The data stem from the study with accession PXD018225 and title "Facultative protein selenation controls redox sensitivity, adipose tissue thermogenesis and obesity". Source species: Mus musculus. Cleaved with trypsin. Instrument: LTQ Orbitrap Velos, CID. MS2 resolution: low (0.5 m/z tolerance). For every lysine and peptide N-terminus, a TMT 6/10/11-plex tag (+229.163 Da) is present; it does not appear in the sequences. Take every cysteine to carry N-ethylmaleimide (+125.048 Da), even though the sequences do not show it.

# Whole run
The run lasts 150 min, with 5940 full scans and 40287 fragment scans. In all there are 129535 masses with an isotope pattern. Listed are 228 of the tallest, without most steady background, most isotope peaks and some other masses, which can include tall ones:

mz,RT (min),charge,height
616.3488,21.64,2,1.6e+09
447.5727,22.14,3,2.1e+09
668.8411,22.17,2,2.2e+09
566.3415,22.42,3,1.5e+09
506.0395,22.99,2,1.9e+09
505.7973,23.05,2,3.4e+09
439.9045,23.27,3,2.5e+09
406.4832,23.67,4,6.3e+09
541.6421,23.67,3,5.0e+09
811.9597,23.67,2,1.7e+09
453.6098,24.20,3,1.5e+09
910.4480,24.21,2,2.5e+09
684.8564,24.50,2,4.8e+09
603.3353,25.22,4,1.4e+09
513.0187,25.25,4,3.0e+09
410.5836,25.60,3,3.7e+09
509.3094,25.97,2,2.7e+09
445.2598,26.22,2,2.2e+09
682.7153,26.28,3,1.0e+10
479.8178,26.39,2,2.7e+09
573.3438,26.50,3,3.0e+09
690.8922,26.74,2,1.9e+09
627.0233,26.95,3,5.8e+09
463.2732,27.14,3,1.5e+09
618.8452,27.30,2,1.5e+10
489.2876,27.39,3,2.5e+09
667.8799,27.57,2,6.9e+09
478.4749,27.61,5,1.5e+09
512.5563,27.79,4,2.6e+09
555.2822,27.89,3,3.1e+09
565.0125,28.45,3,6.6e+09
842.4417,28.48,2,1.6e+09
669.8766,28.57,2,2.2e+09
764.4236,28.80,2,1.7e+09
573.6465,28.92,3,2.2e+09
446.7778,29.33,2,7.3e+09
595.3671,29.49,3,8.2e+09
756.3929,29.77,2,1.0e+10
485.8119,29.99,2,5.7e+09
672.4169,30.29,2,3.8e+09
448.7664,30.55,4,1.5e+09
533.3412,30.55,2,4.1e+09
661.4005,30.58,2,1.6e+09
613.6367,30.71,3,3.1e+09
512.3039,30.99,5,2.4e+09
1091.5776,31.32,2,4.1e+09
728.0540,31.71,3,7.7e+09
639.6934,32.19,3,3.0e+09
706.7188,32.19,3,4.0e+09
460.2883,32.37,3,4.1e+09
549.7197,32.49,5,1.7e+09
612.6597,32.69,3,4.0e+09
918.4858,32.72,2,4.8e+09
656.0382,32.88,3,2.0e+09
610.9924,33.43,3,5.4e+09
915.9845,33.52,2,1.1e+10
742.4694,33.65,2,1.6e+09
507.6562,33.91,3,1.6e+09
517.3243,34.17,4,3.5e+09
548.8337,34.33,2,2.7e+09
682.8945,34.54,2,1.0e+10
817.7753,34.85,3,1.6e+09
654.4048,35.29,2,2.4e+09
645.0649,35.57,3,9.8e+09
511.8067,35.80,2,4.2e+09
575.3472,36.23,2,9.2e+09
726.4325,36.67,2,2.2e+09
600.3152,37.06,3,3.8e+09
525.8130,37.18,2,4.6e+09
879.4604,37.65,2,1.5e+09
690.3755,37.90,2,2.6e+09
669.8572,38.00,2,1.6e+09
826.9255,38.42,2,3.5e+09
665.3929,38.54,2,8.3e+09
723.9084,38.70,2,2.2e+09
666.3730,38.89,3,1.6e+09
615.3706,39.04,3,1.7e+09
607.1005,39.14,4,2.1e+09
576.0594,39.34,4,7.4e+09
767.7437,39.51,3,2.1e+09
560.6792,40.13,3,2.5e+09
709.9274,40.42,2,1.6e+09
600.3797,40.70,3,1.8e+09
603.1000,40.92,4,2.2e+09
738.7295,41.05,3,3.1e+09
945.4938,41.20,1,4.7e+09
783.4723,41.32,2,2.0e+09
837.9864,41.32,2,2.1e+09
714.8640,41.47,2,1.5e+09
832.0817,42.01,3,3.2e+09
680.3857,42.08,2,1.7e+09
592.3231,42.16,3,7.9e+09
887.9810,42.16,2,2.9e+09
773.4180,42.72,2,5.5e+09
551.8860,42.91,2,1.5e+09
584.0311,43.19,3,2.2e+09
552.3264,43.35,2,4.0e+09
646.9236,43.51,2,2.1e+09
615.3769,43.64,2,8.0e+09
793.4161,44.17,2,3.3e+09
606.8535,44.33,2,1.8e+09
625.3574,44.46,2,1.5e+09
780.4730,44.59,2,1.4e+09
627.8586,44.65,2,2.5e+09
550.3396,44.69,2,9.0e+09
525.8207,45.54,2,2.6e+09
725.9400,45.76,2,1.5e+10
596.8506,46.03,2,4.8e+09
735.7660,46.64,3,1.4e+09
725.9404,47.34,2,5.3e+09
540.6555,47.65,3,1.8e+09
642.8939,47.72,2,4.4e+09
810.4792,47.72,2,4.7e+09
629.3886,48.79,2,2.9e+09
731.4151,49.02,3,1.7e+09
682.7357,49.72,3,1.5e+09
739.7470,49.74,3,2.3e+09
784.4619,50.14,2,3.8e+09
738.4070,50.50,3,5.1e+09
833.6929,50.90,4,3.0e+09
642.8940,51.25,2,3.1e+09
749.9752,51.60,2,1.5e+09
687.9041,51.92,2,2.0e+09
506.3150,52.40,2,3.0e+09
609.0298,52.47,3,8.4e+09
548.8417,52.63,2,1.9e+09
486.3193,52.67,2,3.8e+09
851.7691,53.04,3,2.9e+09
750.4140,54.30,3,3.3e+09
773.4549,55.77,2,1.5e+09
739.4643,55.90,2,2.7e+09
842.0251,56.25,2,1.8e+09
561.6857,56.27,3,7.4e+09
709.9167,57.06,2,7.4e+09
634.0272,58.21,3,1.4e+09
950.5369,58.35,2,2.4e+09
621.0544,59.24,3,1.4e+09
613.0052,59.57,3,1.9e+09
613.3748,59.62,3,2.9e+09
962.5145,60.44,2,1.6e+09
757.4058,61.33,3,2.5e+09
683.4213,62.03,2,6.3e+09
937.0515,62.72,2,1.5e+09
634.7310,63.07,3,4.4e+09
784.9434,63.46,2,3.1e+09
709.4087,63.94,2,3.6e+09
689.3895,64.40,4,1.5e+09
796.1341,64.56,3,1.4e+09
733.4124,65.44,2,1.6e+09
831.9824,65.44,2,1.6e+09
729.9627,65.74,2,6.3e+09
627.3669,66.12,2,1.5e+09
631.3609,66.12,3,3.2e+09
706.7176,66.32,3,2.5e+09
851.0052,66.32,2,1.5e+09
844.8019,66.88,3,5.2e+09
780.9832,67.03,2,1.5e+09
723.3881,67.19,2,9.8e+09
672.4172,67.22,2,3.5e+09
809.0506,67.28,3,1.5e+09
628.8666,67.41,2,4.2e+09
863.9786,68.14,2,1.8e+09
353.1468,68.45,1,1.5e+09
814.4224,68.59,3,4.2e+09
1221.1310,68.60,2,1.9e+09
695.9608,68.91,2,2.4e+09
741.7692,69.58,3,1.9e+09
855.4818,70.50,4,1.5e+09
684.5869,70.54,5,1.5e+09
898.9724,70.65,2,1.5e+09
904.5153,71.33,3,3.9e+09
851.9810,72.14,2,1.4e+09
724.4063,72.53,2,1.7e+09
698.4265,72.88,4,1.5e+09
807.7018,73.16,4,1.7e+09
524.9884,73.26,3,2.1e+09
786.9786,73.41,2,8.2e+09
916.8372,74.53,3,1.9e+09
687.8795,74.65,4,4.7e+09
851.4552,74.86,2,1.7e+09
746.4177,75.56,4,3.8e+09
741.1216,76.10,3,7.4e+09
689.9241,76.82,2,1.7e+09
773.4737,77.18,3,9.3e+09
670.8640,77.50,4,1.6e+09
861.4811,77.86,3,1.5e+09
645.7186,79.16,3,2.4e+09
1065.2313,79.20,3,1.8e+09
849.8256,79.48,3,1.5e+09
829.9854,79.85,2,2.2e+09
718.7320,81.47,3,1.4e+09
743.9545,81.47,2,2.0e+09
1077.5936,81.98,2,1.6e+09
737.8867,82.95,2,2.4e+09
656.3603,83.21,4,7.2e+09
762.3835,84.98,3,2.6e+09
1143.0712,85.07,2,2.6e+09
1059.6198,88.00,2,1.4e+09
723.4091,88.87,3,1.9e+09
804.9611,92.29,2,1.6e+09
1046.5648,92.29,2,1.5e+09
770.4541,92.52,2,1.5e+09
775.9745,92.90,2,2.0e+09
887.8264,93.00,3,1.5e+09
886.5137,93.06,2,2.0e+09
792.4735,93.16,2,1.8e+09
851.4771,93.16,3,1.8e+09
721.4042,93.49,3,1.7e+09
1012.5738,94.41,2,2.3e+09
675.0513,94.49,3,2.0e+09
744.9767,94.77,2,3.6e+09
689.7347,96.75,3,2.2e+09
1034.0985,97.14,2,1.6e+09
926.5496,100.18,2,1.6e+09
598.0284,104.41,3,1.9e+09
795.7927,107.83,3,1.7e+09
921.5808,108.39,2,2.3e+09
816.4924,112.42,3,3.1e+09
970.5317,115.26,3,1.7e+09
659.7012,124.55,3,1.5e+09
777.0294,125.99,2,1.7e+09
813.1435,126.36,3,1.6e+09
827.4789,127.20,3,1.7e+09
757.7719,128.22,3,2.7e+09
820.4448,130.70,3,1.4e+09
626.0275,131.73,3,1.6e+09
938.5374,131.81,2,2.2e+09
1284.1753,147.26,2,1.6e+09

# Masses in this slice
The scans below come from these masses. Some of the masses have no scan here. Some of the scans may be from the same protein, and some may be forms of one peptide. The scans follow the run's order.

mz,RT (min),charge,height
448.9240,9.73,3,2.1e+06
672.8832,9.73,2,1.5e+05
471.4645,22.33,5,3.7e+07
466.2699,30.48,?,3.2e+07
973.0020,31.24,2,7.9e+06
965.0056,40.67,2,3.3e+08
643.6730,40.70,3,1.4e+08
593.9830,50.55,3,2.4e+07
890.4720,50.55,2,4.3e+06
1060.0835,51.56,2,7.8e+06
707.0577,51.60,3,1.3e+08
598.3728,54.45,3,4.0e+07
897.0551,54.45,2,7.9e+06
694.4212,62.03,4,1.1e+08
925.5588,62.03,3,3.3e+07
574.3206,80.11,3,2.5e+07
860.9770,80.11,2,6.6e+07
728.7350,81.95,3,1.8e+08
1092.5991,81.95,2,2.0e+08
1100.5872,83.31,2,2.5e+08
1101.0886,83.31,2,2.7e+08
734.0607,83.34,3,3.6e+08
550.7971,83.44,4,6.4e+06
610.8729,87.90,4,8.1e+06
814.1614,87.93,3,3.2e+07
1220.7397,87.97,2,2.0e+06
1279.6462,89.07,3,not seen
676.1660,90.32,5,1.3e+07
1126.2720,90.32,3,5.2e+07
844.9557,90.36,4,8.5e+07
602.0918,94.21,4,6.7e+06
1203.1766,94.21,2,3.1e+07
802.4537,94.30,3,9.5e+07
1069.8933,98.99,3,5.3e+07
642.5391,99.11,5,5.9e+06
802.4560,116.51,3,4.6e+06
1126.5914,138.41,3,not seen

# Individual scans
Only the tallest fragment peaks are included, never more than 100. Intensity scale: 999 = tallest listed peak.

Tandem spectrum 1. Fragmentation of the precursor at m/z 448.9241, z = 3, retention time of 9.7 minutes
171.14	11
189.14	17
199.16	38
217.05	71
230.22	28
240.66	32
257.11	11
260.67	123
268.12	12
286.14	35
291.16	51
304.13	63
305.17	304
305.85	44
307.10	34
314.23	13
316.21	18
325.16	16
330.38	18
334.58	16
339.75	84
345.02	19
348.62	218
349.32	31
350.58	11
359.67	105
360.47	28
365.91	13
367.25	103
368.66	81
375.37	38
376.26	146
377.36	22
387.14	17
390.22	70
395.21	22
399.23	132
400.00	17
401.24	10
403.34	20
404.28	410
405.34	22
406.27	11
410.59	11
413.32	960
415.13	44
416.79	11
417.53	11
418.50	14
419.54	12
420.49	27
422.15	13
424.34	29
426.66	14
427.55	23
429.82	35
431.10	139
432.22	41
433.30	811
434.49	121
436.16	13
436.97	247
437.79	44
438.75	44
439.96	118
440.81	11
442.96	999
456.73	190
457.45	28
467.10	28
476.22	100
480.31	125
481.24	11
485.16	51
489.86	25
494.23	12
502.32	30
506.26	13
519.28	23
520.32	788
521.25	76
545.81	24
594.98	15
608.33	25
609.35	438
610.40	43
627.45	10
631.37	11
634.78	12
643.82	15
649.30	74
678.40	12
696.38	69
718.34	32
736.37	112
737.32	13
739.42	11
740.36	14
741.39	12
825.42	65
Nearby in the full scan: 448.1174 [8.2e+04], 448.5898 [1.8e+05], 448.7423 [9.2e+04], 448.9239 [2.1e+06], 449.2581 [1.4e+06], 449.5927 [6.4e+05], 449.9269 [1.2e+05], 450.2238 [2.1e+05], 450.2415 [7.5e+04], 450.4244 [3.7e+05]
Likeliest peptide: HLESESGK
Estimated confidence: 99%
Competing matches: n/a
Annotated peaks: 442.96 -> parent-H2O+++, 413.32 -> b5++, 433.30 -> y2, 520.32 -> y3, 609.35 -> b3, 404.28 -> b5-H2O++, 305.17 -> b3++, 348.62 -> b4++, 456.73 -> b6++, 376.26 -> y1, 480.31 -> b2, 260.67 -> y3++, 434.49 -> y2 isotope, 736.37 -> y5, 359.67 -> y5-H2O++, 367.25 -> b1, 476.22 -> b7-H2O++, 339.75 -> b4-H2O++, 368.66 -> y5++, 521.25 -> y3 isotope, 649.30 -> y4, 696.38 -> b4, 825.42 -> b5, 610.40 -> b3 isotope, 502.32 -> y3-H2O, 489.86 -> y7++, 377.36 -> y1 isotope, 737.32 -> y5 isotope, 481.24 -> b2 isotope

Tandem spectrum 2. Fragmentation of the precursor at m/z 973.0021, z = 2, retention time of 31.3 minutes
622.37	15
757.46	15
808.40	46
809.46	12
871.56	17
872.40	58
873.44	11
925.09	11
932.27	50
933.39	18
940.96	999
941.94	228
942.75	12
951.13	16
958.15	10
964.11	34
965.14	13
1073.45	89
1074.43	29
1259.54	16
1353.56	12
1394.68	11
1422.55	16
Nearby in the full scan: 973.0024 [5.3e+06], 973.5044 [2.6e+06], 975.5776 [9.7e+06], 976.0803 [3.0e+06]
Likeliest peptide: GLQTQNSDWYM(ox)K
Estimated confidence: 99%
Competing matches: n/a
Annotated peaks: 1073.45 -> b8, 872.40 -> y4, 964.11 -> parent-H2O++, 1259.54 -> b9, 873.44 -> y4 isotope

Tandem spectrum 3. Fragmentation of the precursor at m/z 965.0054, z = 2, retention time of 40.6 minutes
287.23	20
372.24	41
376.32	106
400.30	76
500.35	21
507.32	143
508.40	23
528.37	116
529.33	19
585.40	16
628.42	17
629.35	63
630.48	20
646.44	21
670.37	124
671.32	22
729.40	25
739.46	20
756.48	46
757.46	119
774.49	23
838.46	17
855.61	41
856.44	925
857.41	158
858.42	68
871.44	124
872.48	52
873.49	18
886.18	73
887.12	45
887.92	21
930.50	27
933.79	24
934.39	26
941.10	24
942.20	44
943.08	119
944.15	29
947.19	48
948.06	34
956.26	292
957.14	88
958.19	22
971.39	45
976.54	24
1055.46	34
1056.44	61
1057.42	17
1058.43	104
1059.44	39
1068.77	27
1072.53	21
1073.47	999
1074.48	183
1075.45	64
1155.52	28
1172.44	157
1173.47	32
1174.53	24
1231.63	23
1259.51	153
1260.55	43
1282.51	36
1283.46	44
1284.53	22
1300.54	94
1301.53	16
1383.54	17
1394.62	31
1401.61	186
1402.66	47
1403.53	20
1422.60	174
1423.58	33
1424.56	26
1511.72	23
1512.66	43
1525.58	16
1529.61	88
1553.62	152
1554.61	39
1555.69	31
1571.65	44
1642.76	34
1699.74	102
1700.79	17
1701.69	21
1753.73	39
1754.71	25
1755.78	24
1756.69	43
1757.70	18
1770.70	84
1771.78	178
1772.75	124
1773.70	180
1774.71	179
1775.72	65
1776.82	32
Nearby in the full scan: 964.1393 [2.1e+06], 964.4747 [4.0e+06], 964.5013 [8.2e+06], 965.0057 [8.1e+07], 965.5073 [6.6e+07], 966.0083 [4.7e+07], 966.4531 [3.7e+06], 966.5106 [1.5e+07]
Relative to scan 2, this peptide measures about 15.99 Da lighter. The peaks in common include scan 2's b8 and b9. Moved by the same mass: scan 2's y4 to 856.44.
Likeliest peptide: GLQTQNSDWYMK
Estimated confidence: 99%
Competing matches: n/a
Annotated peaks: 1073.47 -> b8, 856.44 -> y4, 956.26 -> parent-H2O++, 1401.61 -> y9, 1074.48 -> b8 isotope, 1422.60 -> b10, 857.41 -> y4 isotope, 1172.44 -> y7, 1259.51 -> b9, 1553.62 -> b11, 507.32 -> y2, 871.44 -> b6, 670.37 -> y3, 757.46 -> b5, 528.37 -> b3, 376.32 -> y1, 1058.43 -> y6, 1300.54 -> y8, 1529.61 -> y10, 400.30 -> b2, 629.35 -> b4, 1056.44 -> b8-NH3, 872.48 -> b6 isotope, 1402.66 -> y9 isotope, 971.39 -> y5, 1283.46 -> y8-NH3, 1512.66 -> y10-NH3, 1260.55 -> b9 isotope, 372.24 -> a2, 1059.44 -> y6 isotope, 1554.61 -> b11 isotope, 1282.51 -> y8-H2O, 1642.76 -> y11, 1055.46 -> b8-H2O, 1423.58 -> b10 isotope, 1173.47 -> y7 isotope, 1394.62 -> a10, 1155.52 -> y7-NH3, 930.50 -> a7, 729.40 -> a5, 508.40 -> y2 isotope, 1511.72 -> y10-H2O, 1231.63 -> a9, 671.32 -> y3 isotope, 1284.53 -> y8-NH3 isotope, 500.35 -> a3, 287.23 -> b1, 739.46 -> b5-H2O, 630.48 -> b4 isotope, 529.33 -> b3 isotope, 1057.42 -> b8-NH3 isotope, 838.46 -> y4-H2O, 1301.53 -> y8 isotope

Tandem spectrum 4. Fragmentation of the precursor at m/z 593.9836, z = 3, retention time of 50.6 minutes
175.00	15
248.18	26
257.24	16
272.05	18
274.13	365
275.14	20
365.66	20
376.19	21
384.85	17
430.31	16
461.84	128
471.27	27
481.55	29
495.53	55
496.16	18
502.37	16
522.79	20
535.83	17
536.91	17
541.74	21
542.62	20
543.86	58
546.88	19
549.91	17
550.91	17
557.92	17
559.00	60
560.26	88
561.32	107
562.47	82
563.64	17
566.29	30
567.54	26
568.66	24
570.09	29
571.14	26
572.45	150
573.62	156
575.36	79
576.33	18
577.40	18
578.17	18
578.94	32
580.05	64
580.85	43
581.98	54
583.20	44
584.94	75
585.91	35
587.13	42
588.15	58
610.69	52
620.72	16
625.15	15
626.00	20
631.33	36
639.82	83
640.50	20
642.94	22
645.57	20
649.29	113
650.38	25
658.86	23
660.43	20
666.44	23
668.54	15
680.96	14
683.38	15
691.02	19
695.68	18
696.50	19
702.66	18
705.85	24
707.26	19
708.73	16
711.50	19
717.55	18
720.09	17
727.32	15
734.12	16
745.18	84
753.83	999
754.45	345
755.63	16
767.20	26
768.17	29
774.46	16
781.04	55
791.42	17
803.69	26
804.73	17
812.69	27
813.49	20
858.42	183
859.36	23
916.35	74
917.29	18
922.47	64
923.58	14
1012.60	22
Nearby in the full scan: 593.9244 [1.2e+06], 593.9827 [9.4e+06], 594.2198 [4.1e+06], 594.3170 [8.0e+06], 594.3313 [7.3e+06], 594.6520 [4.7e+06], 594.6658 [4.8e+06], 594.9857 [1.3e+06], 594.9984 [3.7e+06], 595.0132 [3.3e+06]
Likeliest peptide: LSCSLPGHELDVR
Estimated confidence: 99%
Competing matches: n/a
Annotated peaks: 753.83 -> b11++, 274.13 -> y2, 858.42 -> b5, 461.84 -> y8++, 745.18 -> b4 or b11-H2O++, 639.82 -> b9++, 575.36 -> b8++, 922.47 -> y8, 631.33 -> y5, 859.36 -> b5 isotope, 1012.60 -> b7, 923.58 -> y8 isotope

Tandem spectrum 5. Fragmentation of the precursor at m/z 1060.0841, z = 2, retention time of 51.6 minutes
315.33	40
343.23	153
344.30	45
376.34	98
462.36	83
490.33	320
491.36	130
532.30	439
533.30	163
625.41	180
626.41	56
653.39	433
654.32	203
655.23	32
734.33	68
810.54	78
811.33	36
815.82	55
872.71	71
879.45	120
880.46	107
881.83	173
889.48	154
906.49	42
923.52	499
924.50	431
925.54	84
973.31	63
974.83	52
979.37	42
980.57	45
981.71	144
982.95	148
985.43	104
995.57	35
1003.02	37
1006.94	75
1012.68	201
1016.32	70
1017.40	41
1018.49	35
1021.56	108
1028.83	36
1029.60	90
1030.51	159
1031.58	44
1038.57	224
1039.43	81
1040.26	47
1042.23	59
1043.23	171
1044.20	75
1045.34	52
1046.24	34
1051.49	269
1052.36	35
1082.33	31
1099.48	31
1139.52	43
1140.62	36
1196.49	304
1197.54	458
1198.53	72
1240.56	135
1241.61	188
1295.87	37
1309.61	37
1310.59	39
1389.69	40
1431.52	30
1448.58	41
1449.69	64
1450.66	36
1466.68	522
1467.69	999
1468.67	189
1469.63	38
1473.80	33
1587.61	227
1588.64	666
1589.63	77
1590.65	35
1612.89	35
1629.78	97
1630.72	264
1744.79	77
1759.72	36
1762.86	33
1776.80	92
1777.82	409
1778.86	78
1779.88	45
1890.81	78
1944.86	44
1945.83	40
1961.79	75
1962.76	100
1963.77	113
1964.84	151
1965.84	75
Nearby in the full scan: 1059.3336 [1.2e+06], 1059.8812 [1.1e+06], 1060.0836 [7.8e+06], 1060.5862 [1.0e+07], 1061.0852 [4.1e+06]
Likeliest peptide: IFYPETTDIYDRK
Estimated confidence: 99%
Competing matches: n/a
Annotated peaks: 1466.68 -> y10, 923.52 -> y5, 532.30 -> y2, 653.39 -> b3, 490.33 -> b2, 1196.49 -> b8, 1587.61 -> b11, 1038.57 -> y6, 654.32 -> b3 isotope, 625.41 -> a3, 533.30 -> y2 isotope, 343.23 -> b1, 1240.56 -> y8, 491.36 -> b2 isotope, 879.45 -> b5, 1021.56 -> y6-NH3, 376.34 -> y1, 1629.78 -> y11, 1776.80 -> y12, 462.36 -> a2, 1039.43 -> y6 isotope, 810.54 -> y4, 1449.69 -> y10-NH3, 980.57 -> b6, 1139.52 -> y7, 906.49 -> y5-NH3, 315.33 -> a1, 1309.61 -> b9, 1450.66 -> y10-NH3 isotope, 1140.62 -> y7 isotope

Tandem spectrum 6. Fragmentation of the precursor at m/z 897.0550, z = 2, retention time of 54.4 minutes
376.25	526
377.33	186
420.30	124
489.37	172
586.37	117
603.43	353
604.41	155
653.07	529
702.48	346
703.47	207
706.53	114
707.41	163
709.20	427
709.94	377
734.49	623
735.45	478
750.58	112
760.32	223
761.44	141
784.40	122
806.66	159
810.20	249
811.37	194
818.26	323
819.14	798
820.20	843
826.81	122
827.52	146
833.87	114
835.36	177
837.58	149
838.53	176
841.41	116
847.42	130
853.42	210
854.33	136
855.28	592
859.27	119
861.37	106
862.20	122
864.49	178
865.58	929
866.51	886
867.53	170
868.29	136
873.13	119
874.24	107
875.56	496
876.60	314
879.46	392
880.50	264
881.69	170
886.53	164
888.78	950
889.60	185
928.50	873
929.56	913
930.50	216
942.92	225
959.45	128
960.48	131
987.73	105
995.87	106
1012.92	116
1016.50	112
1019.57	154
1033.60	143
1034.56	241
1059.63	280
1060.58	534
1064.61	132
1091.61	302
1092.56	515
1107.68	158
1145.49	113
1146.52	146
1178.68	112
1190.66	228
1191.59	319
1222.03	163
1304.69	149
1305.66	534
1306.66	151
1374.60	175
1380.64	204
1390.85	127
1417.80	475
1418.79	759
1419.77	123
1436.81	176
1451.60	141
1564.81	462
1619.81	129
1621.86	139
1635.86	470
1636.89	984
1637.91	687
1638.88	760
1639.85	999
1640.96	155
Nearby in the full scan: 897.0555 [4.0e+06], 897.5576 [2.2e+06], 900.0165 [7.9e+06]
Likeliest peptide: FKMPEVNIK
Estimated confidence: 99%
Competing matches: n/a
Annotated peaks: 865.58 -> b3, 928.50 -> y6, 734.49 -> b2, 653.07 -> b7++, 376.25 -> y1, 1417.80 -> b8, 709.20 -> y8++, 603.43 -> y3, 702.48 -> y4, 1091.61 -> b5, 1059.63 -> y7, 1190.66 -> b6, 703.47 -> y4 isotope, 489.37 -> y2, 604.41 -> y3 isotope, 1304.69 -> b7, 837.58 -> a3, 847.42 -> b3-H2O, 586.37 -> y3-NH3, 706.53 -> a2

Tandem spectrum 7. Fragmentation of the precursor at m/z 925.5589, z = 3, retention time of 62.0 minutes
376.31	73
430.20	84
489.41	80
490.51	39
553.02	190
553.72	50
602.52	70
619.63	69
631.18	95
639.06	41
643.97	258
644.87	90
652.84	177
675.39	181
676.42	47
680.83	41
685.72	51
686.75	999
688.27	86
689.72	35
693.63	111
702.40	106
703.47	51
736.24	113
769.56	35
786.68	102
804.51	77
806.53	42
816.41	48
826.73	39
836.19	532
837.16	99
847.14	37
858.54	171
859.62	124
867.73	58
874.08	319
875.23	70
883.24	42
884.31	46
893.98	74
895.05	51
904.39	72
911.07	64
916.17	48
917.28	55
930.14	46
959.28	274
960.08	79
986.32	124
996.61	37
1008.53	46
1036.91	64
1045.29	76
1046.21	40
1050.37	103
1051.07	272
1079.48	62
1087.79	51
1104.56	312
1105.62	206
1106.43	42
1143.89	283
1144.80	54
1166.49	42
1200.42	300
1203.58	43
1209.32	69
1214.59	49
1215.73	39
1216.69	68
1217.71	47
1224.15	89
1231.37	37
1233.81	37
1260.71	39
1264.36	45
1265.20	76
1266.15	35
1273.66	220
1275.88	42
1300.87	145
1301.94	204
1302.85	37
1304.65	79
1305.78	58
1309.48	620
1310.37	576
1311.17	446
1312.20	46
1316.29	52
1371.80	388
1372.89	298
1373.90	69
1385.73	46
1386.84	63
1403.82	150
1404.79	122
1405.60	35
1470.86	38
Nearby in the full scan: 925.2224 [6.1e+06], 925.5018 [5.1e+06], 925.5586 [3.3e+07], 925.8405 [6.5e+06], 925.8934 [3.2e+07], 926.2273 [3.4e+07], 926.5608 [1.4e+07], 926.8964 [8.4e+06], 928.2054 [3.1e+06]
Likeliest peptide: VKGDMDVTVPKLEGELK
Estimated confidence: 99%
Competing matches: n/a
Annotated peaks: 686.75 -> y8++, 836.19 -> y11++, 1371.80 -> y8, 1104.56 -> b6, 1200.42 -> b16++, 1372.89 -> y8 isotope, 1143.89 -> b15++, 959.28 -> y13++, 1051.07 -> b13++, 643.97 -> b8-H2O++, 1105.62 -> b6 isotope, 553.02 -> b6++, 675.39 -> y4, 652.84 -> b8++, 858.54 -> b4, 1403.82 -> b9, 986.32 -> b12++, 1404.79 -> b9 isotope, 736.24 -> y9++, 693.63 -> b9-H2O++, 702.40 -> b9++, 786.68 -> y10++, 1224.15 -> y16++, 489.41 -> y2, 1304.65 -> b8, 804.51 -> y5, 376.31 -> y1, 1305.78 -> b8 isotope, 676.42 -> y4 isotope, 1385.73 -> b9-H2O, 1203.58 -> b7, 1470.86 -> y9

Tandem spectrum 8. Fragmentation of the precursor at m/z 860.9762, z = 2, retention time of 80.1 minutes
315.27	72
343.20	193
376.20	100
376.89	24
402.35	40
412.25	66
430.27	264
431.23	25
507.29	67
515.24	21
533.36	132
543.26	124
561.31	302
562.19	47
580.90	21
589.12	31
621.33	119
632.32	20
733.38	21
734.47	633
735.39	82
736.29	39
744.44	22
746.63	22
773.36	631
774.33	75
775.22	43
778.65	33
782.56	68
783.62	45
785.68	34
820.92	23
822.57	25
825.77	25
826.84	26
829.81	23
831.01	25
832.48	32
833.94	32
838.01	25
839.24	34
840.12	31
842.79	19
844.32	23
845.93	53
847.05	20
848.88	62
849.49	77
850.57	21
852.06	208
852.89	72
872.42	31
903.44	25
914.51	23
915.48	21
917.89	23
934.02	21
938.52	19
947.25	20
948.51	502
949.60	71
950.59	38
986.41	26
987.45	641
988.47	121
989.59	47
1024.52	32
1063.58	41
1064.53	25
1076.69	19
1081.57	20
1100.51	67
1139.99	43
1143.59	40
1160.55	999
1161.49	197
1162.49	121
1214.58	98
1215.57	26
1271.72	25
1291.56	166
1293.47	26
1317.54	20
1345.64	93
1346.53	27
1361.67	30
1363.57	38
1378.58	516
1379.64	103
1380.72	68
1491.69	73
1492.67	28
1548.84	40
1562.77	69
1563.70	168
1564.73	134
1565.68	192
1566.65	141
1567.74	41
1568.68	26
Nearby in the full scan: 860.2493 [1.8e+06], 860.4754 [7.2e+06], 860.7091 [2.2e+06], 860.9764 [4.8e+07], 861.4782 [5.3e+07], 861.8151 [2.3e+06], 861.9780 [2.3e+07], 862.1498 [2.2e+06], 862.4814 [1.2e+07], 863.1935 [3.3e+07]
Likeliest peptide: ISMPDVDLNMK
Estimated confidence: 99%
Competing matches: n/a
Annotated peaks: 1160.55 -> y8, 987.45 -> b7, 734.47 -> y4, 773.36 -> b5, 1378.58 -> y10, 948.51 -> y6, 561.31 -> b3, 430.27 -> b2, 852.06 -> parent-H2O++, 1161.49 -> y8 isotope, 343.20 -> b1, 1291.56 -> y9, 533.36 -> a3, 543.26 -> b3-H2O, 988.47 -> b7 isotope, 621.33 -> y3, 1379.64 -> y10 isotope, 376.20 -> y1, 1214.58 -> b9, 1345.64 -> b10, 735.39 -> y4 isotope, 849.49 -> y5, 774.33 -> b5 isotope, 315.27 -> a1, 949.60 -> y6 isotope, 507.29 -> y2, 1100.51 -> b8, 412.25 -> b2-H2O, 562.19 -> b3 isotope, 1063.58 -> y7, 1143.59 -> y8-NH3, 832.48 -> y5-NH3, 872.42 -> b6, 1361.67 -> y10-NH3, 1346.53 -> b10 isotope, 1215.57 -> b9 isotope, 1064.53 -> y7 isotope, 431.23 -> b2 isotope, 850.57 -> y5 isotope

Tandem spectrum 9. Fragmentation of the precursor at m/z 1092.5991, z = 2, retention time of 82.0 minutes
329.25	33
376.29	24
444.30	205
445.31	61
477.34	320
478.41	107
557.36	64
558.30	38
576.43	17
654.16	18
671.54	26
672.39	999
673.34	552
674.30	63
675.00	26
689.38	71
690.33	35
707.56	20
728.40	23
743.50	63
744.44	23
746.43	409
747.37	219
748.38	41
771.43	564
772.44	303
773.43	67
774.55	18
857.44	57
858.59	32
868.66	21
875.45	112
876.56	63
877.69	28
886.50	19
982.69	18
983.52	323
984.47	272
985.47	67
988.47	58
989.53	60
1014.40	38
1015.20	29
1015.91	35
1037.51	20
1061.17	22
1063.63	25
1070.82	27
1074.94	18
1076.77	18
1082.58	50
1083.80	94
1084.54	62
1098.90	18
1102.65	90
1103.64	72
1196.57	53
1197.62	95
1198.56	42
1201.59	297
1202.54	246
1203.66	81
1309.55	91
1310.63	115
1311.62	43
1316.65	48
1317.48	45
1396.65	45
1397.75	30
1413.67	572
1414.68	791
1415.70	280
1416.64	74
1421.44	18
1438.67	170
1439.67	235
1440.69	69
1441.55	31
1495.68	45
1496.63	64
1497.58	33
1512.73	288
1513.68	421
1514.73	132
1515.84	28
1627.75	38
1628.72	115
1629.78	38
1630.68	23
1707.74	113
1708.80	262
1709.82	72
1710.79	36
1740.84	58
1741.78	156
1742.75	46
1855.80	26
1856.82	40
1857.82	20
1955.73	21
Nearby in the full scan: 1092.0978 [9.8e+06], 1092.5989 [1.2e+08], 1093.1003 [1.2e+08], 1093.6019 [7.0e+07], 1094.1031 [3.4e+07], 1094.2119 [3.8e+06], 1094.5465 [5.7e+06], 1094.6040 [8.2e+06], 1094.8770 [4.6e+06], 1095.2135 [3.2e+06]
Likeliest peptide: VDIDVPDVNIEGPDTK
Estimated confidence: 99%
Competing matches: n/a
Annotated peaks: 672.39 -> b4, 1413.67 -> y11, 771.43 -> b5, 673.34 -> b4 isotope, 746.43 -> y5, 983.52 -> b7, 477.34 -> y2, 772.44 -> b5 isotope, 1201.59 -> y9, 1512.73 -> y12, 1202.54 -> y9 isotope, 747.37 -> y5 isotope, 444.30 -> b2, 1438.67 -> b11, 1707.74 -> b14, 875.45 -> y6, 478.41 -> y2 isotope, 1083.80 -> parent-H2O++, 1102.65 -> y8, 1103.64 -> y8 isotope, 689.38 -> y4, 557.36 -> b3, 743.50 -> a5, 876.56 -> y6 isotope, 1084.54 -> y8-H2O, 445.31 -> b2 isotope, 1740.84 -> y14, 988.47 -> y7, 857.44 -> y6-H2O, 1196.57 -> b9, 1082.58 -> b8, 1316.65 -> y10, 1396.65 -> y11-NH3, 1317.48 -> y10 isotope, 1627.75 -> y13, 690.33 -> y4 isotope, 329.25 -> b1, 858.59 -> y6-H2O isotope, 1397.75 -> y11-NH3 isotope, 376.29 -> y1, 728.40 -> y5-H2O

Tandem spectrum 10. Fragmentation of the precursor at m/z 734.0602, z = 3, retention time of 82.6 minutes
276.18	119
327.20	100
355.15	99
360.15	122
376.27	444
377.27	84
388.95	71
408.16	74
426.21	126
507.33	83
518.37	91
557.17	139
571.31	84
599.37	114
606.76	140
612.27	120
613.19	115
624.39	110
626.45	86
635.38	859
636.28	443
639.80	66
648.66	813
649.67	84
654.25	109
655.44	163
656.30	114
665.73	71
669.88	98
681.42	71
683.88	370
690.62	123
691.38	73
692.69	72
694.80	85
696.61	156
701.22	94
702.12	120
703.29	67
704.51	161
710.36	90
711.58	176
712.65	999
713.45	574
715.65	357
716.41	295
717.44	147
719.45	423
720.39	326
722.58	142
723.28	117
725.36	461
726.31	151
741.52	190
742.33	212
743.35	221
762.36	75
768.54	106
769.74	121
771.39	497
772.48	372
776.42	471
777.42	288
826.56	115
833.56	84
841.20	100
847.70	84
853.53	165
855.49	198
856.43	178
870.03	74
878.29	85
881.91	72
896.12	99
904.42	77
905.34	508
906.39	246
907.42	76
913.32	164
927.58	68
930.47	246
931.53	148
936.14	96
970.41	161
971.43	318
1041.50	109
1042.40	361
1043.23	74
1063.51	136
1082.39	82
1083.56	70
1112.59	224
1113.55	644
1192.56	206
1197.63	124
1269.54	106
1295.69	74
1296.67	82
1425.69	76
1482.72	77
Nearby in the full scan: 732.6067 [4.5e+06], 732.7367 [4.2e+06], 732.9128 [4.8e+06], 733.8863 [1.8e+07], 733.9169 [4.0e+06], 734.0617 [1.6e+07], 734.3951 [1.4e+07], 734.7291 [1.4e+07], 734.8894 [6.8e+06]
Likeliest peptide: VDIDVPDVNVEGPDMK
Estimated confidence: 99%
Competing matches: n/a
Annotated peaks: 712.65 -> b11++, 648.66 -> b10++, 905.34 -> y6, 771.39 -> b5, 776.42 -> y5, 376.27 -> y1, 719.45 -> y4, 715.65 -> y11++, 777.42 -> y5 isotope, 906.39 -> y6 isotope, 741.52 -> b12++, 913.32 -> b15++, 557.17 -> b3, 426.21 -> b2-H2O, 377.27 -> y1 isotope, 847.70 -> b14++, 507.33 -> y2, 1082.39 -> b8, 870.03 -> y14-H2O++, 1295.69 -> b10, 388.95 -> y5++, 1083.56 -> b8 isotope, 927.58 -> y15-H2O++

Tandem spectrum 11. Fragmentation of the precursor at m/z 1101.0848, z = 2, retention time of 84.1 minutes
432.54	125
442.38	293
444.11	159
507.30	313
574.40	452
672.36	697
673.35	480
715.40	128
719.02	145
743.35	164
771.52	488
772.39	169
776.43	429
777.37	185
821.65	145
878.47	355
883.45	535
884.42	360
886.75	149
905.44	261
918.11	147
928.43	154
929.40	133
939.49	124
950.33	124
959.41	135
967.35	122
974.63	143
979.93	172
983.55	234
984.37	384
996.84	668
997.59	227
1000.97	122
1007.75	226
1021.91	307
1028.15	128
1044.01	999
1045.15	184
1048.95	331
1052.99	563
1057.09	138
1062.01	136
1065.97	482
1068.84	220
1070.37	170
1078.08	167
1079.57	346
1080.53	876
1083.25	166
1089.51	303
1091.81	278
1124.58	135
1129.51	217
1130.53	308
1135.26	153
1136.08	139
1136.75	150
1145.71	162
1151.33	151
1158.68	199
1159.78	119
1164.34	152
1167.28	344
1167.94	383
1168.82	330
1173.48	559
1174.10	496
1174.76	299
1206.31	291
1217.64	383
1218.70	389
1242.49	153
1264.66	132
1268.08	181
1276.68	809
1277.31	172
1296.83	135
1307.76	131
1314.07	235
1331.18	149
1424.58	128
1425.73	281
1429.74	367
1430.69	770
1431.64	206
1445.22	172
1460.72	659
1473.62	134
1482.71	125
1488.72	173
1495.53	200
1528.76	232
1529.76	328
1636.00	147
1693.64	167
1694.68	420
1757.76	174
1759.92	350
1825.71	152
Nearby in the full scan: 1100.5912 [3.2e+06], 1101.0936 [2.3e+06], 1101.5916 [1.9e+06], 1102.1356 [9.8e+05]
Likeliest peptide: VDIDVPDVN(deam)VEGPDMK
Estimated confidence: 25%
Competing matches: n/a
Annotated peaks: 1430.69 -> y11, 672.36 -> b4, 771.52 -> b5, 776.43 -> y5, 1694.68 -> b14, 1218.70 -> y9, 1529.76 -> y12, 507.30 -> y2, 1425.73 -> b11, 905.44 -> y6, 983.55 -> b7, 1431.64 -> y11 isotope, 777.37 -> y5 isotope, 1757.76 -> y14, 772.39 -> b5 isotope, 1296.83 -> b10, 1482.71 -> b12

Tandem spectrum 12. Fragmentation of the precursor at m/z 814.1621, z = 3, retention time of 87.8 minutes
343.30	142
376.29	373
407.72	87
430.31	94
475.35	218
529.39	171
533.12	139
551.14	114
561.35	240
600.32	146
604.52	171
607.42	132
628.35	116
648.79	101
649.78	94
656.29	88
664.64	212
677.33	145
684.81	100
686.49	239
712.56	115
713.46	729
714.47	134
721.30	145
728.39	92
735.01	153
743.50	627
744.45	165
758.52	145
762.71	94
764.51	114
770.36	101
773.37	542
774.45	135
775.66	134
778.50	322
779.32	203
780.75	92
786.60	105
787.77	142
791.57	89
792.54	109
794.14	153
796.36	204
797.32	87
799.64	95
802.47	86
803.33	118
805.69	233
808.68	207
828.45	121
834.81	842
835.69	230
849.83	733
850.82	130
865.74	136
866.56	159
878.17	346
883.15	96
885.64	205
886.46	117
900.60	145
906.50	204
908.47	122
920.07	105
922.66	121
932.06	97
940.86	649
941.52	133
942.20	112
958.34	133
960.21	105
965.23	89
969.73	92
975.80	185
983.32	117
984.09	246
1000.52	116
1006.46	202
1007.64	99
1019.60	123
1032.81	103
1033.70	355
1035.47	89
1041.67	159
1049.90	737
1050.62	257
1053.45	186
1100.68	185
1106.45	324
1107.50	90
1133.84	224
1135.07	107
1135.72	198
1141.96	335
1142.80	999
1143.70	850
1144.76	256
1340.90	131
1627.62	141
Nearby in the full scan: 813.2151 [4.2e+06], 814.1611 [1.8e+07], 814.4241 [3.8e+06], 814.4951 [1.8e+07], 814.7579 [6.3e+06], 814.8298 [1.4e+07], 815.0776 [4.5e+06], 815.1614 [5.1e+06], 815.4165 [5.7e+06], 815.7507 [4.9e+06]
Likeliest peptide: ISMPDLNLNLKGPNVK
Estimated confidence: 99%
Competing matches: n/a
Annotated peaks: 834.81 -> y11++, 1049.90 -> y15++, 849.83 -> b11++, 940.86 -> y13++, 743.50 -> y5, 773.37 -> b5, 376.29 -> y1, 878.17 -> b12++, 561.35 -> b3, 686.49 -> y4, 475.35 -> y2, 664.64 -> y8++, 1100.68 -> y6, 744.45 -> y5 isotope, 721.30 -> y9++, 343.30 -> b1, 774.45 -> b5 isotope, 607.42 -> y7++, 1000.52 -> b7, 430.31 -> b2

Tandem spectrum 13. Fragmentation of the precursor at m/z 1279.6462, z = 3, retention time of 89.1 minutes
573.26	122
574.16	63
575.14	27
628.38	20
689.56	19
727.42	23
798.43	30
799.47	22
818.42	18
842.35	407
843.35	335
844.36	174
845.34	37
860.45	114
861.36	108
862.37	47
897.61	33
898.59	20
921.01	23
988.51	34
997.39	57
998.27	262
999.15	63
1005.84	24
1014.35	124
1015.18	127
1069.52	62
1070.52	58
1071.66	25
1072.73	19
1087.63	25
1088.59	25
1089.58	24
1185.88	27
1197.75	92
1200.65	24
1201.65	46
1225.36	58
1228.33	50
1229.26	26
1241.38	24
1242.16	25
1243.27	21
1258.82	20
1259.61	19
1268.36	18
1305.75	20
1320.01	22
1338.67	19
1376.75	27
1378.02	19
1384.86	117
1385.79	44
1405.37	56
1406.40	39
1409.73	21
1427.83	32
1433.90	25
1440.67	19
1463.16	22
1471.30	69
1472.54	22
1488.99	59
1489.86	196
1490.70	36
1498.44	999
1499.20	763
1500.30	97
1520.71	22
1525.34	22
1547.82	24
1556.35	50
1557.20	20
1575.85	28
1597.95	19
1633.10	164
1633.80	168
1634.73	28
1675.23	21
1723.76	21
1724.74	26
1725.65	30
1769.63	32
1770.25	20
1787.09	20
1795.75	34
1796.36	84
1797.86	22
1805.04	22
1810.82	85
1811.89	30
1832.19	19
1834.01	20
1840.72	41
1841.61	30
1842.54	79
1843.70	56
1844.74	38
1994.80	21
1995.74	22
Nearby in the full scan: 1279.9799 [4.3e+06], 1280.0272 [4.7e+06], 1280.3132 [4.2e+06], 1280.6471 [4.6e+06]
Likeliest peptide: ATGSAQDGAVIAPSRPLGDALTLSEAEADPGDGLCR selected as M+1
Estimated confidence: 85%
Competing matches: ATGSAQ(deam)DGAVIAPSRPLGDALTLSEAEADPGDGLCR 5%
Deamidation and a 13C precursor both add about 1 Da.
Annotated peaks (best match): 842.35 -> y7, 573.26 -> y4, 860.45 -> b7, 1069.52 -> b10-H2O, 988.51 -> b9, 1087.63 -> b10, 1200.65 -> b11, 1805.04 -> b17-NH3

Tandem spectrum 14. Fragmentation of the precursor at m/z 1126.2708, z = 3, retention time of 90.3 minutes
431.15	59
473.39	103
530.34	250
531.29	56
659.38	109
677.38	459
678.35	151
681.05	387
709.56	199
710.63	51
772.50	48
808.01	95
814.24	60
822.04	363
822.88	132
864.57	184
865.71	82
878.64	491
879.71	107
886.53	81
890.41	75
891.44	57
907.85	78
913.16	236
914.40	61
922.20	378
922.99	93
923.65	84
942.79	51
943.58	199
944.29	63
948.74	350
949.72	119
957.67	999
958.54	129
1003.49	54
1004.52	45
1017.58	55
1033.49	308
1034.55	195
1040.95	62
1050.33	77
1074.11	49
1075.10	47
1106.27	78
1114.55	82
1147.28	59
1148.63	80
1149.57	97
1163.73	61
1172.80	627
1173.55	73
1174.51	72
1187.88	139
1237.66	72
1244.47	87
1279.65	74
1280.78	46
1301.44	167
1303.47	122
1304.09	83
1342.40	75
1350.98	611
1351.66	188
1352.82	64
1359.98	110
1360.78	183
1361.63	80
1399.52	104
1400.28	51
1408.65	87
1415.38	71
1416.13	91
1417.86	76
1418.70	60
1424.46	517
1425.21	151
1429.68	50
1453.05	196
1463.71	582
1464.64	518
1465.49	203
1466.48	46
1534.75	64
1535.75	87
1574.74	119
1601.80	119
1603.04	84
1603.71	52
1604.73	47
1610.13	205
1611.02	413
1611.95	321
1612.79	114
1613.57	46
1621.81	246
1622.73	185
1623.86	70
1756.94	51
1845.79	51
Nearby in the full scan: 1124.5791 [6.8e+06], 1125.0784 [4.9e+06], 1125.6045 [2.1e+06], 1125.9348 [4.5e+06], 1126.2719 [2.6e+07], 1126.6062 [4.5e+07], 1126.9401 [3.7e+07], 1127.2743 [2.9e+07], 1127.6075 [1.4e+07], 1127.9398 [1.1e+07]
Likeliest peptide: GSGMDVNLKGPQISAPSMDFNLEGPK
Estimated confidence: 99%
Competing matches: n/a
Annotated peaks: 957.67 -> b15++, 1172.80 -> b19++, 1350.98 -> y21++, 1463.71 -> y11, 1464.64 -> y11 isotope, 1424.46 -> b23++, 878.64 -> b13++, 677.38 -> b5, 681.05 -> b9++, 922.20 -> b14++, 822.04 -> b12++, 948.74 -> b15-H2O++, 1033.49 -> y7, 530.34 -> y3, 1621.81 -> y13, 913.16 -> b14-H2O++, 709.56 -> b10++, 1453.05 -> b24++, 1034.55 -> y7 isotope, 1622.73 -> y13 isotope, 1360.78 -> b9, 1301.44 -> y20++, 678.35 -> b5 isotope, 1187.88 -> y18++, 1303.47 -> b21++, 1359.98 -> b22++, 659.38 -> y4, 473.39 -> y2, 1244.47 -> y19++, 1408.65 -> y22++, 886.53 -> y6, 1148.63 -> y8, 1361.63 -> b9 isotope, 1106.27 -> b18-H2O++, 1417.86 -> b10, 890.41 -> b7, 1279.65 -> y9, 1415.38 -> b23-H2O++, 1534.75 -> y12, 1163.73 -> b19-H2O++, 1418.70 -> b10 isotope, 431.15 -> b3, 531.29 -> y3 isotope, 1003.49 -> b8, 772.50 -> y5, 1280.78 -> y9 isotope

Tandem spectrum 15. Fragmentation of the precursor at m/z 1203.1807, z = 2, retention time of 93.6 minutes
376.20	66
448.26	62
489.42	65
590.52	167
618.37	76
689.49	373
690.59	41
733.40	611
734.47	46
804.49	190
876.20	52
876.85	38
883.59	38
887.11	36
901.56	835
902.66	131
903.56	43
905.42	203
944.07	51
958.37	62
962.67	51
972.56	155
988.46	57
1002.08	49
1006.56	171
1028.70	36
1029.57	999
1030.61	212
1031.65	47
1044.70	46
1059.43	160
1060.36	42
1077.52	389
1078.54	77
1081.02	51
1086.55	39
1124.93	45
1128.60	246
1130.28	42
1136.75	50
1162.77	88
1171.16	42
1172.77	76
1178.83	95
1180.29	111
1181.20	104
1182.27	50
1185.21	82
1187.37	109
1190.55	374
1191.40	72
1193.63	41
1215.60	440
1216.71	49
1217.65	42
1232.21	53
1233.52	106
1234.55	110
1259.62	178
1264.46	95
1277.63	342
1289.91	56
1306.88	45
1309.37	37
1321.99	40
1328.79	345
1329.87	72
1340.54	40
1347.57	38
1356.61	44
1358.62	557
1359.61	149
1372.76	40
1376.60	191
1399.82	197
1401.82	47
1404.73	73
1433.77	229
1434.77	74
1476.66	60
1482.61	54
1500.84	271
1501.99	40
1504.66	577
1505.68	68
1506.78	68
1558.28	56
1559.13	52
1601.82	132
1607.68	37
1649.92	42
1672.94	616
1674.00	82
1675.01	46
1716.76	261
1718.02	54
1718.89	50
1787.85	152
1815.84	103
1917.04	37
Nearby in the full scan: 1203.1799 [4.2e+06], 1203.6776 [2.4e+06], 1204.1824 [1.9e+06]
Likeliest peptide: MSGIDATTALSVGAPDVTLK
Estimated confidence: 99%
Competing matches: n/a
Annotated peaks: 1029.57 -> y8, 901.56 -> y6, 1672.94 -> y15, 733.40 -> b5, 1504.66 -> b14, 1358.62 -> b12-H2O, 1215.60 -> y10, 1077.52 -> b9, 1190.55 -> b10, 689.49 -> y4, 1328.79 -> y11, 1277.63 -> b11, 1500.84 -> y13, 1716.76 -> b16, 1128.60 -> y9, 1433.77 -> b13, 1030.61 -> y8 isotope, 905.42 -> b7, 1399.82 -> y12, 1376.60 -> b12, 804.49 -> y5, 1259.62 -> b11-H2O, 1006.56 -> b8, 590.52 -> y3, 1059.43 -> b9-H2O, 972.56 -> y7, 1787.85 -> y16 or a17, 1359.61 -> b12-H2O isotope, 1601.82 -> b15 or y14, 902.66 -> y6 isotope, 1815.84 -> b17, 1674.00 -> y15 isotope, 1078.54 -> b9 isotope, 618.37 -> b4, 1434.77 -> b13 isotope, 1329.87 -> y11 isotope, 1191.40 -> b10 isotope, 1505.68 -> b14 isotope, 376.20 -> y1, 489.42 -> y2, 448.26 -> b2, 988.46 -> b8-H2O, 1216.71 -> y10 isotope, 734.47 -> b5 isotope, 1060.36 -> b9-H2O isotope, 690.59 -> y4 isotope, 1501.99 -> y13 isotope, 883.59 -> y6-H2O, 1917.04 -> b18

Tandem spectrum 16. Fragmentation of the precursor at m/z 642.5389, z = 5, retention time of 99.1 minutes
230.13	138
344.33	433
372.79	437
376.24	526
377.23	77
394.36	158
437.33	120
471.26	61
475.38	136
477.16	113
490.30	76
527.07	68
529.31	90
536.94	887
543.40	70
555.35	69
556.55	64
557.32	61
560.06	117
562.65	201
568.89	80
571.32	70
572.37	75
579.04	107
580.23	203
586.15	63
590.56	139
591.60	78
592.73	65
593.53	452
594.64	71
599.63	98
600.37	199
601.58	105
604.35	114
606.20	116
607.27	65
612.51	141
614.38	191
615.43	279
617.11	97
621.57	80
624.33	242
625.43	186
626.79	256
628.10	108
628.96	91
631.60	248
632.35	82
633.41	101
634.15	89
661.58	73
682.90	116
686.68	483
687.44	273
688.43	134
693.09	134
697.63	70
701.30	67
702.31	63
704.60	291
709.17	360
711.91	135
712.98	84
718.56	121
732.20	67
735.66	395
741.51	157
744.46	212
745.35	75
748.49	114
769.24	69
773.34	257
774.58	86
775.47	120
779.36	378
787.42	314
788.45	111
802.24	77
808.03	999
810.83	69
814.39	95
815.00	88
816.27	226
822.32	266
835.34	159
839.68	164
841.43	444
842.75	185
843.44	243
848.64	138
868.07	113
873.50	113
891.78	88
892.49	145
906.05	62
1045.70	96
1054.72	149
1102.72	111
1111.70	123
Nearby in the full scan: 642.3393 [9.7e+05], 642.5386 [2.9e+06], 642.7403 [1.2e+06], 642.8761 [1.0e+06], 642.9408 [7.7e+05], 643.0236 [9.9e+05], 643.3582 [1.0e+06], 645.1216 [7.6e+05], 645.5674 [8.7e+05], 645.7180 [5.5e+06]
Likeliest peptide: VDLETPSLDVHMESPDINIEGPDVK selected as M+1
Estimated confidence: 98%
Competing matches: n/a
Annotated peaks: 808.03 -> y20+++, 376.24 -> y1, 841.43 -> y21+++, 372.79 -> y5++, 344.33 -> y4++, 787.42 -> b5, 687.44 -> y4, 744.46 -> y5, 1054.72 -> b17++, 848.64 -> b13++, 475.38 -> y2, 688.43 -> y4 isotope, 1111.70 -> b18++, 718.56 -> b11++, 873.50 -> y6, 1102.72 -> b18-H2O++, 788.45 -> b5 isotope, 1045.70 -> b17-H2O++, 377.23 -> y1 isotope, 745.35 -> y5 isotope, 572.37 -> y3-H2O

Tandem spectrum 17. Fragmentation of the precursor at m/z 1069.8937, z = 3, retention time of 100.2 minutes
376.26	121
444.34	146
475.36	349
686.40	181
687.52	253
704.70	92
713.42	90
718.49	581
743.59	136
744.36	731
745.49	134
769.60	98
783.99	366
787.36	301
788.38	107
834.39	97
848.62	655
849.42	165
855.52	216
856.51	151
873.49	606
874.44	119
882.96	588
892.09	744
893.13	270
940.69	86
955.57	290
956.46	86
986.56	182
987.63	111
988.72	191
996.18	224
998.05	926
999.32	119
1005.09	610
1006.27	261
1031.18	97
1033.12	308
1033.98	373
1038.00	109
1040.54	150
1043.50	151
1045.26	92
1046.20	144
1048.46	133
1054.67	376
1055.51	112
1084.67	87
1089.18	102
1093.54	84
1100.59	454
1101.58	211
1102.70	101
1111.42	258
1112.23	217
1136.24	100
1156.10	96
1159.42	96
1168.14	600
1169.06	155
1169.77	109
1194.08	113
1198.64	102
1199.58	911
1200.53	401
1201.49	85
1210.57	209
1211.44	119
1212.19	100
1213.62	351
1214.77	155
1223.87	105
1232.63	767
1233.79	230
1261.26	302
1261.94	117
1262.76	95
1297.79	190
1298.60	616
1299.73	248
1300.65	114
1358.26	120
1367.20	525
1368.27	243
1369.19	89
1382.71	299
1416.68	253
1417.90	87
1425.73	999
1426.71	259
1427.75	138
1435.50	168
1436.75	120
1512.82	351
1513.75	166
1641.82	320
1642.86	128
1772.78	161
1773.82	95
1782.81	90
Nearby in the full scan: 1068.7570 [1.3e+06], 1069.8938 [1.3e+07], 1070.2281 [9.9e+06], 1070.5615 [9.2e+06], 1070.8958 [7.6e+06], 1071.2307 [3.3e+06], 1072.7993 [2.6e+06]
Likeliest peptide: VDLETPSLDVHMESPDINIEGPDVK
Estimated confidence: 99%
Competing matches: n/a
Annotated peaks: 1425.73 -> y11, 998.05 -> b16++, 1199.58 -> b9, 1232.63 -> b20++, 892.09 -> b14++, 744.36 -> y5, 848.62 -> b13++, 1298.60 -> b10, 1005.09 -> y16++, 873.49 -> y6, 1168.14 -> b19++, 882.96 -> b14-H2O++, 718.49 -> b11++, 1367.20 -> b23++, 1100.59 -> y8, 1200.53 -> b9 isotope, 1054.67 -> b17++, 783.99 -> b12++, 1213.62 -> y9, 1512.82 -> y12, 475.36 -> y2, 1641.82 -> y13, 1261.26 -> b21++, 787.36 -> b5, 1382.71 -> y23++, 955.57 -> y15++, 1426.71 -> y11 isotope, 1111.42 -> b18++, 687.52 -> y4, 1416.68 -> b24++, 1299.73 -> b10 isotope, 1101.58 -> y8 isotope, 986.56 -> y7, 686.40 -> b4, 1513.75 -> y12 isotope, 1772.78 -> y14, 1214.77 -> y9 isotope, 444.34 -> b2, 745.49 -> y5 isotope, 1642.86 -> y13 isotope, 376.26 -> y1, 1358.26 -> b23-H2O++, 874.44 -> y6 isotope, 1261.94 -> y21++, 987.63 -> y7 isotope, 788.38 -> b5 isotope, 1773.82 -> y14 isotope, 1782.81 -> b14, 713.42 -> y11++, 1084.67 -> b8, 940.69 -> b15++

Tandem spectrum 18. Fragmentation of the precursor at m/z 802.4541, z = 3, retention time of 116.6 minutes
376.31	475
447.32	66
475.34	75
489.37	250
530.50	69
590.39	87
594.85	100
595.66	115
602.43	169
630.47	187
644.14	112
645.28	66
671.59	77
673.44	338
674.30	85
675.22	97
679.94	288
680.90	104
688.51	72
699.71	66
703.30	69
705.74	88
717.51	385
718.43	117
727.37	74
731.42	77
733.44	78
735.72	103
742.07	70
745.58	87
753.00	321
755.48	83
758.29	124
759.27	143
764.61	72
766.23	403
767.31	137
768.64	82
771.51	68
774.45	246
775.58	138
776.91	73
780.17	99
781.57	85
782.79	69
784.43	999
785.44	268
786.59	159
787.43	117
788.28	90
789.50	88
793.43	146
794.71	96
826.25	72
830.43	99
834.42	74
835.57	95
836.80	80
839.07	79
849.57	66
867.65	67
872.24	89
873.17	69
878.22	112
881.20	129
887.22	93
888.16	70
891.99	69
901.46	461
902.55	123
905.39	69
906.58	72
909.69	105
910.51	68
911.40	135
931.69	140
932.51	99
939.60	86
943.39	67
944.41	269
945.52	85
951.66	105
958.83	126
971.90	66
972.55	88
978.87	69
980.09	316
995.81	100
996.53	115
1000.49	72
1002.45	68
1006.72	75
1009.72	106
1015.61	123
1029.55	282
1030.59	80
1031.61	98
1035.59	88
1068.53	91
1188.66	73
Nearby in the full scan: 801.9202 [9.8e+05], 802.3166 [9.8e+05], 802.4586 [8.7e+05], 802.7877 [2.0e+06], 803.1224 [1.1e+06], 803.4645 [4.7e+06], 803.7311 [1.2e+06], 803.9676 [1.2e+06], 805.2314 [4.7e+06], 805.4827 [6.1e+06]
The same neutral mass as scan 15, at another charge, but 23 min later. Recurring here: that scan's b5, b7, y1, y2, y3, y6, y7 and y8.
Likeliest peptide: MSGIDATTALSVGAPDVTLK
Estimated confidence: 90%
Competing matches: n/a
Annotated peaks: 376.31 -> y1, 901.46 -> y6, 717.51 -> b13++, 753.00 -> b14++, 1029.55 -> y8, 489.37 -> y2, 1015.61 -> b19++, 902.55 -> y6 isotope, 972.55 -> y7, 590.39 -> y3, 1030.59 -> y8 isotope, 733.44 -> b5, 905.39 -> b7

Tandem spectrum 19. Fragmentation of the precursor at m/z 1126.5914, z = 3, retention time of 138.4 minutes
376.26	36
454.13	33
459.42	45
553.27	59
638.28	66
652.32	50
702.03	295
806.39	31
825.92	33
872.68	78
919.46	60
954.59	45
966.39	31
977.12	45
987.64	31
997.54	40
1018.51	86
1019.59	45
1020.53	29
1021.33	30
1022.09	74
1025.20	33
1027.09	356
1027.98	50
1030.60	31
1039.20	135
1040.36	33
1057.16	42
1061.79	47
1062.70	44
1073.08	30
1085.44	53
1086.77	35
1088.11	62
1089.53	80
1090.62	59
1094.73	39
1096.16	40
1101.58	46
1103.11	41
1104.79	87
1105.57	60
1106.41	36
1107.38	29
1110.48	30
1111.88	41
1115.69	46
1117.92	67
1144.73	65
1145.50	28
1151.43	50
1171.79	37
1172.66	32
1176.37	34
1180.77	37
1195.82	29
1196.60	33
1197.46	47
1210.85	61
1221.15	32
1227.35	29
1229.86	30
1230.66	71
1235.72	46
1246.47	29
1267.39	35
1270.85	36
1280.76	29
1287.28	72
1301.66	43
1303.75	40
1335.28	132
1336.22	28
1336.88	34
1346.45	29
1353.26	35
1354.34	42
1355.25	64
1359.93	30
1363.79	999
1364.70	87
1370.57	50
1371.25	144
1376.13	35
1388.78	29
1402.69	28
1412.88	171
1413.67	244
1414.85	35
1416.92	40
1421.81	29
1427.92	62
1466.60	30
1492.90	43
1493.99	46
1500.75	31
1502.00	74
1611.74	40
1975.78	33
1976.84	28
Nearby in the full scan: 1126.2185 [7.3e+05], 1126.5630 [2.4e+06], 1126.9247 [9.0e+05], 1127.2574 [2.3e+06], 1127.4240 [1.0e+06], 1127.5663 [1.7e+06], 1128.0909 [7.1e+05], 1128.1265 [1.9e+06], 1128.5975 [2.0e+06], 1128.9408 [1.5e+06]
Likeliest peptide: YMNPAIVAPDAFDIIDLSAGGQLTTDQRR
Estimated confidence: 90%
Competing matches: n/a
Annotated peaks: 702.03 -> y13++, 1039.20 -> y19++, 1018.51 -> b7, 1089.53 -> b8, 638.28 -> b3, 1427.92 -> y27++, 919.46 -> b6, 1090.62 -> b8 isotope, 1019.59 -> b7 isotope, 806.39 -> b5

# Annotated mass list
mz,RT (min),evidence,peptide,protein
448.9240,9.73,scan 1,HLESESGK,Ahnak
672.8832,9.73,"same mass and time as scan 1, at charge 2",HLESESGK,Ahnak
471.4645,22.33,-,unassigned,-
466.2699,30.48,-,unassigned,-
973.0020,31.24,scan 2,GLQTQNSDWYM(ox)K,Iqgap1
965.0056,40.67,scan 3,GLQTQNSDWYMK,Iqgap1
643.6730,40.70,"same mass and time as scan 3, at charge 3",GLQTQNSDWYMK,Iqgap1
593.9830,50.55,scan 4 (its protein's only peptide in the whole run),LSCSLPGHELDVR,Plaa (rests on one peptide)
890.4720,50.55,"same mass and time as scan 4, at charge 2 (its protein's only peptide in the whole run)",LSCSLPGHELDVR,Plaa (rests on one peptide)
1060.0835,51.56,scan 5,IFYPETTDIYDRK,Iqgap1
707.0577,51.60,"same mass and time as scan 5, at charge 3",IFYPETTDIYDRK,Iqgap1
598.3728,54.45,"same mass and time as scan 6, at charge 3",FKMPEVNIK,Ahnak
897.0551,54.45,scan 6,FKMPEVNIK,Ahnak
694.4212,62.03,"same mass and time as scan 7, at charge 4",VKGDMDVTVPKLEGELK,Ahnak
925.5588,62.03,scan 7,VKGDMDVTVPKLEGELK,Ahnak
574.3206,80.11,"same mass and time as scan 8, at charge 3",ISMPDVDLNMK,Ahnak
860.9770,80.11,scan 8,ISMPDVDLNMK,Ahnak
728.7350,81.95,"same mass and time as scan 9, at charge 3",VDIDVPDVNIEGPDTK,Ahnak
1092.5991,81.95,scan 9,VDIDVPDVNIEGPDTK,Ahnak
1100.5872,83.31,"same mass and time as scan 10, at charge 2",VDIDVPDVNVEGPDMK,Ahnak
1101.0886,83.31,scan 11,VDIDVPDVN(deam)VEGPDMK (only a guess),"Ahnak, if the peptide is right"
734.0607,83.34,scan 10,VDIDVPDVNVEGPDMK,Ahnak
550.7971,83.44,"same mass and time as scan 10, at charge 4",VDIDVPDVNVEGPDMK,Ahnak
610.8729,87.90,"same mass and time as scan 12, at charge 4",ISMPDLNLNLKGPNVK,Ahnak
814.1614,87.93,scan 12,ISMPDLNLNLKGPNVK,Ahnak
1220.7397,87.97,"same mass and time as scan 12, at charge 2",ISMPDLNLNLKGPNVK,Ahnak
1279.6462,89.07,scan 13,ATGSAQDGAVIAPSRPLGDALTLSEAEADPGDGLCR selected as M+1,Arhgef12
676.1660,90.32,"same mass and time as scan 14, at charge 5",GSGMDVNLKGPQISAPSMDFNLEGPK,Ahnak
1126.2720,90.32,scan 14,GSGMDVNLKGPQISAPSMDFNLEGPK,Ahnak
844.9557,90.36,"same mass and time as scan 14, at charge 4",GSGMDVNLKGPQISAPSMDFNLEGPK,Ahnak
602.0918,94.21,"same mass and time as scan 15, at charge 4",MSGIDATTALSVGAPDVTLK,Ahnak
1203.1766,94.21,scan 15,MSGIDATTALSVGAPDVTLK,Ahnak
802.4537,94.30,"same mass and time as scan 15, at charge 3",MSGIDATTALSVGAPDVTLK,Ahnak
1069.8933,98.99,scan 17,VDLETPSLDVHMESPDINIEGPDVK,Ahnak
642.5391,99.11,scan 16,VDLETPSLDVHMESPDINIEGPDVK selected as M+1,Ahnak
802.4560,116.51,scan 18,MSGIDATTALSVGAPDVTLK,Ahnak
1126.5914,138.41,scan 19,YMNPAIVAPDAFDIIDLSAGGQLTTDQRR,Iqgap1

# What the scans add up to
- Scans 1, 6, 7, 8, 9, 10, 12, 14, 15, 16, 17 and 18: 10 peptides of AHNAK nucleoprotein (Ahnak, E9Q616). These scans cover residues 1194-1204, 1539-1554, 1981-1997, 2935-2943, 2947-2962, 4594-4609, 4727-4751, 5127-5146, 5215-5240 and 5421-5428 of its 5656 residues. Scan 11 may belong here too.
- Scans 2, 3, 5 and 19: 3 peptides of Ras GTPase-activating-like protein IQGAP1 (Iqgap1, Q9JKF1). These scans cover residues 131-143, 337-348 and 1195-1223 of its 1657 residues.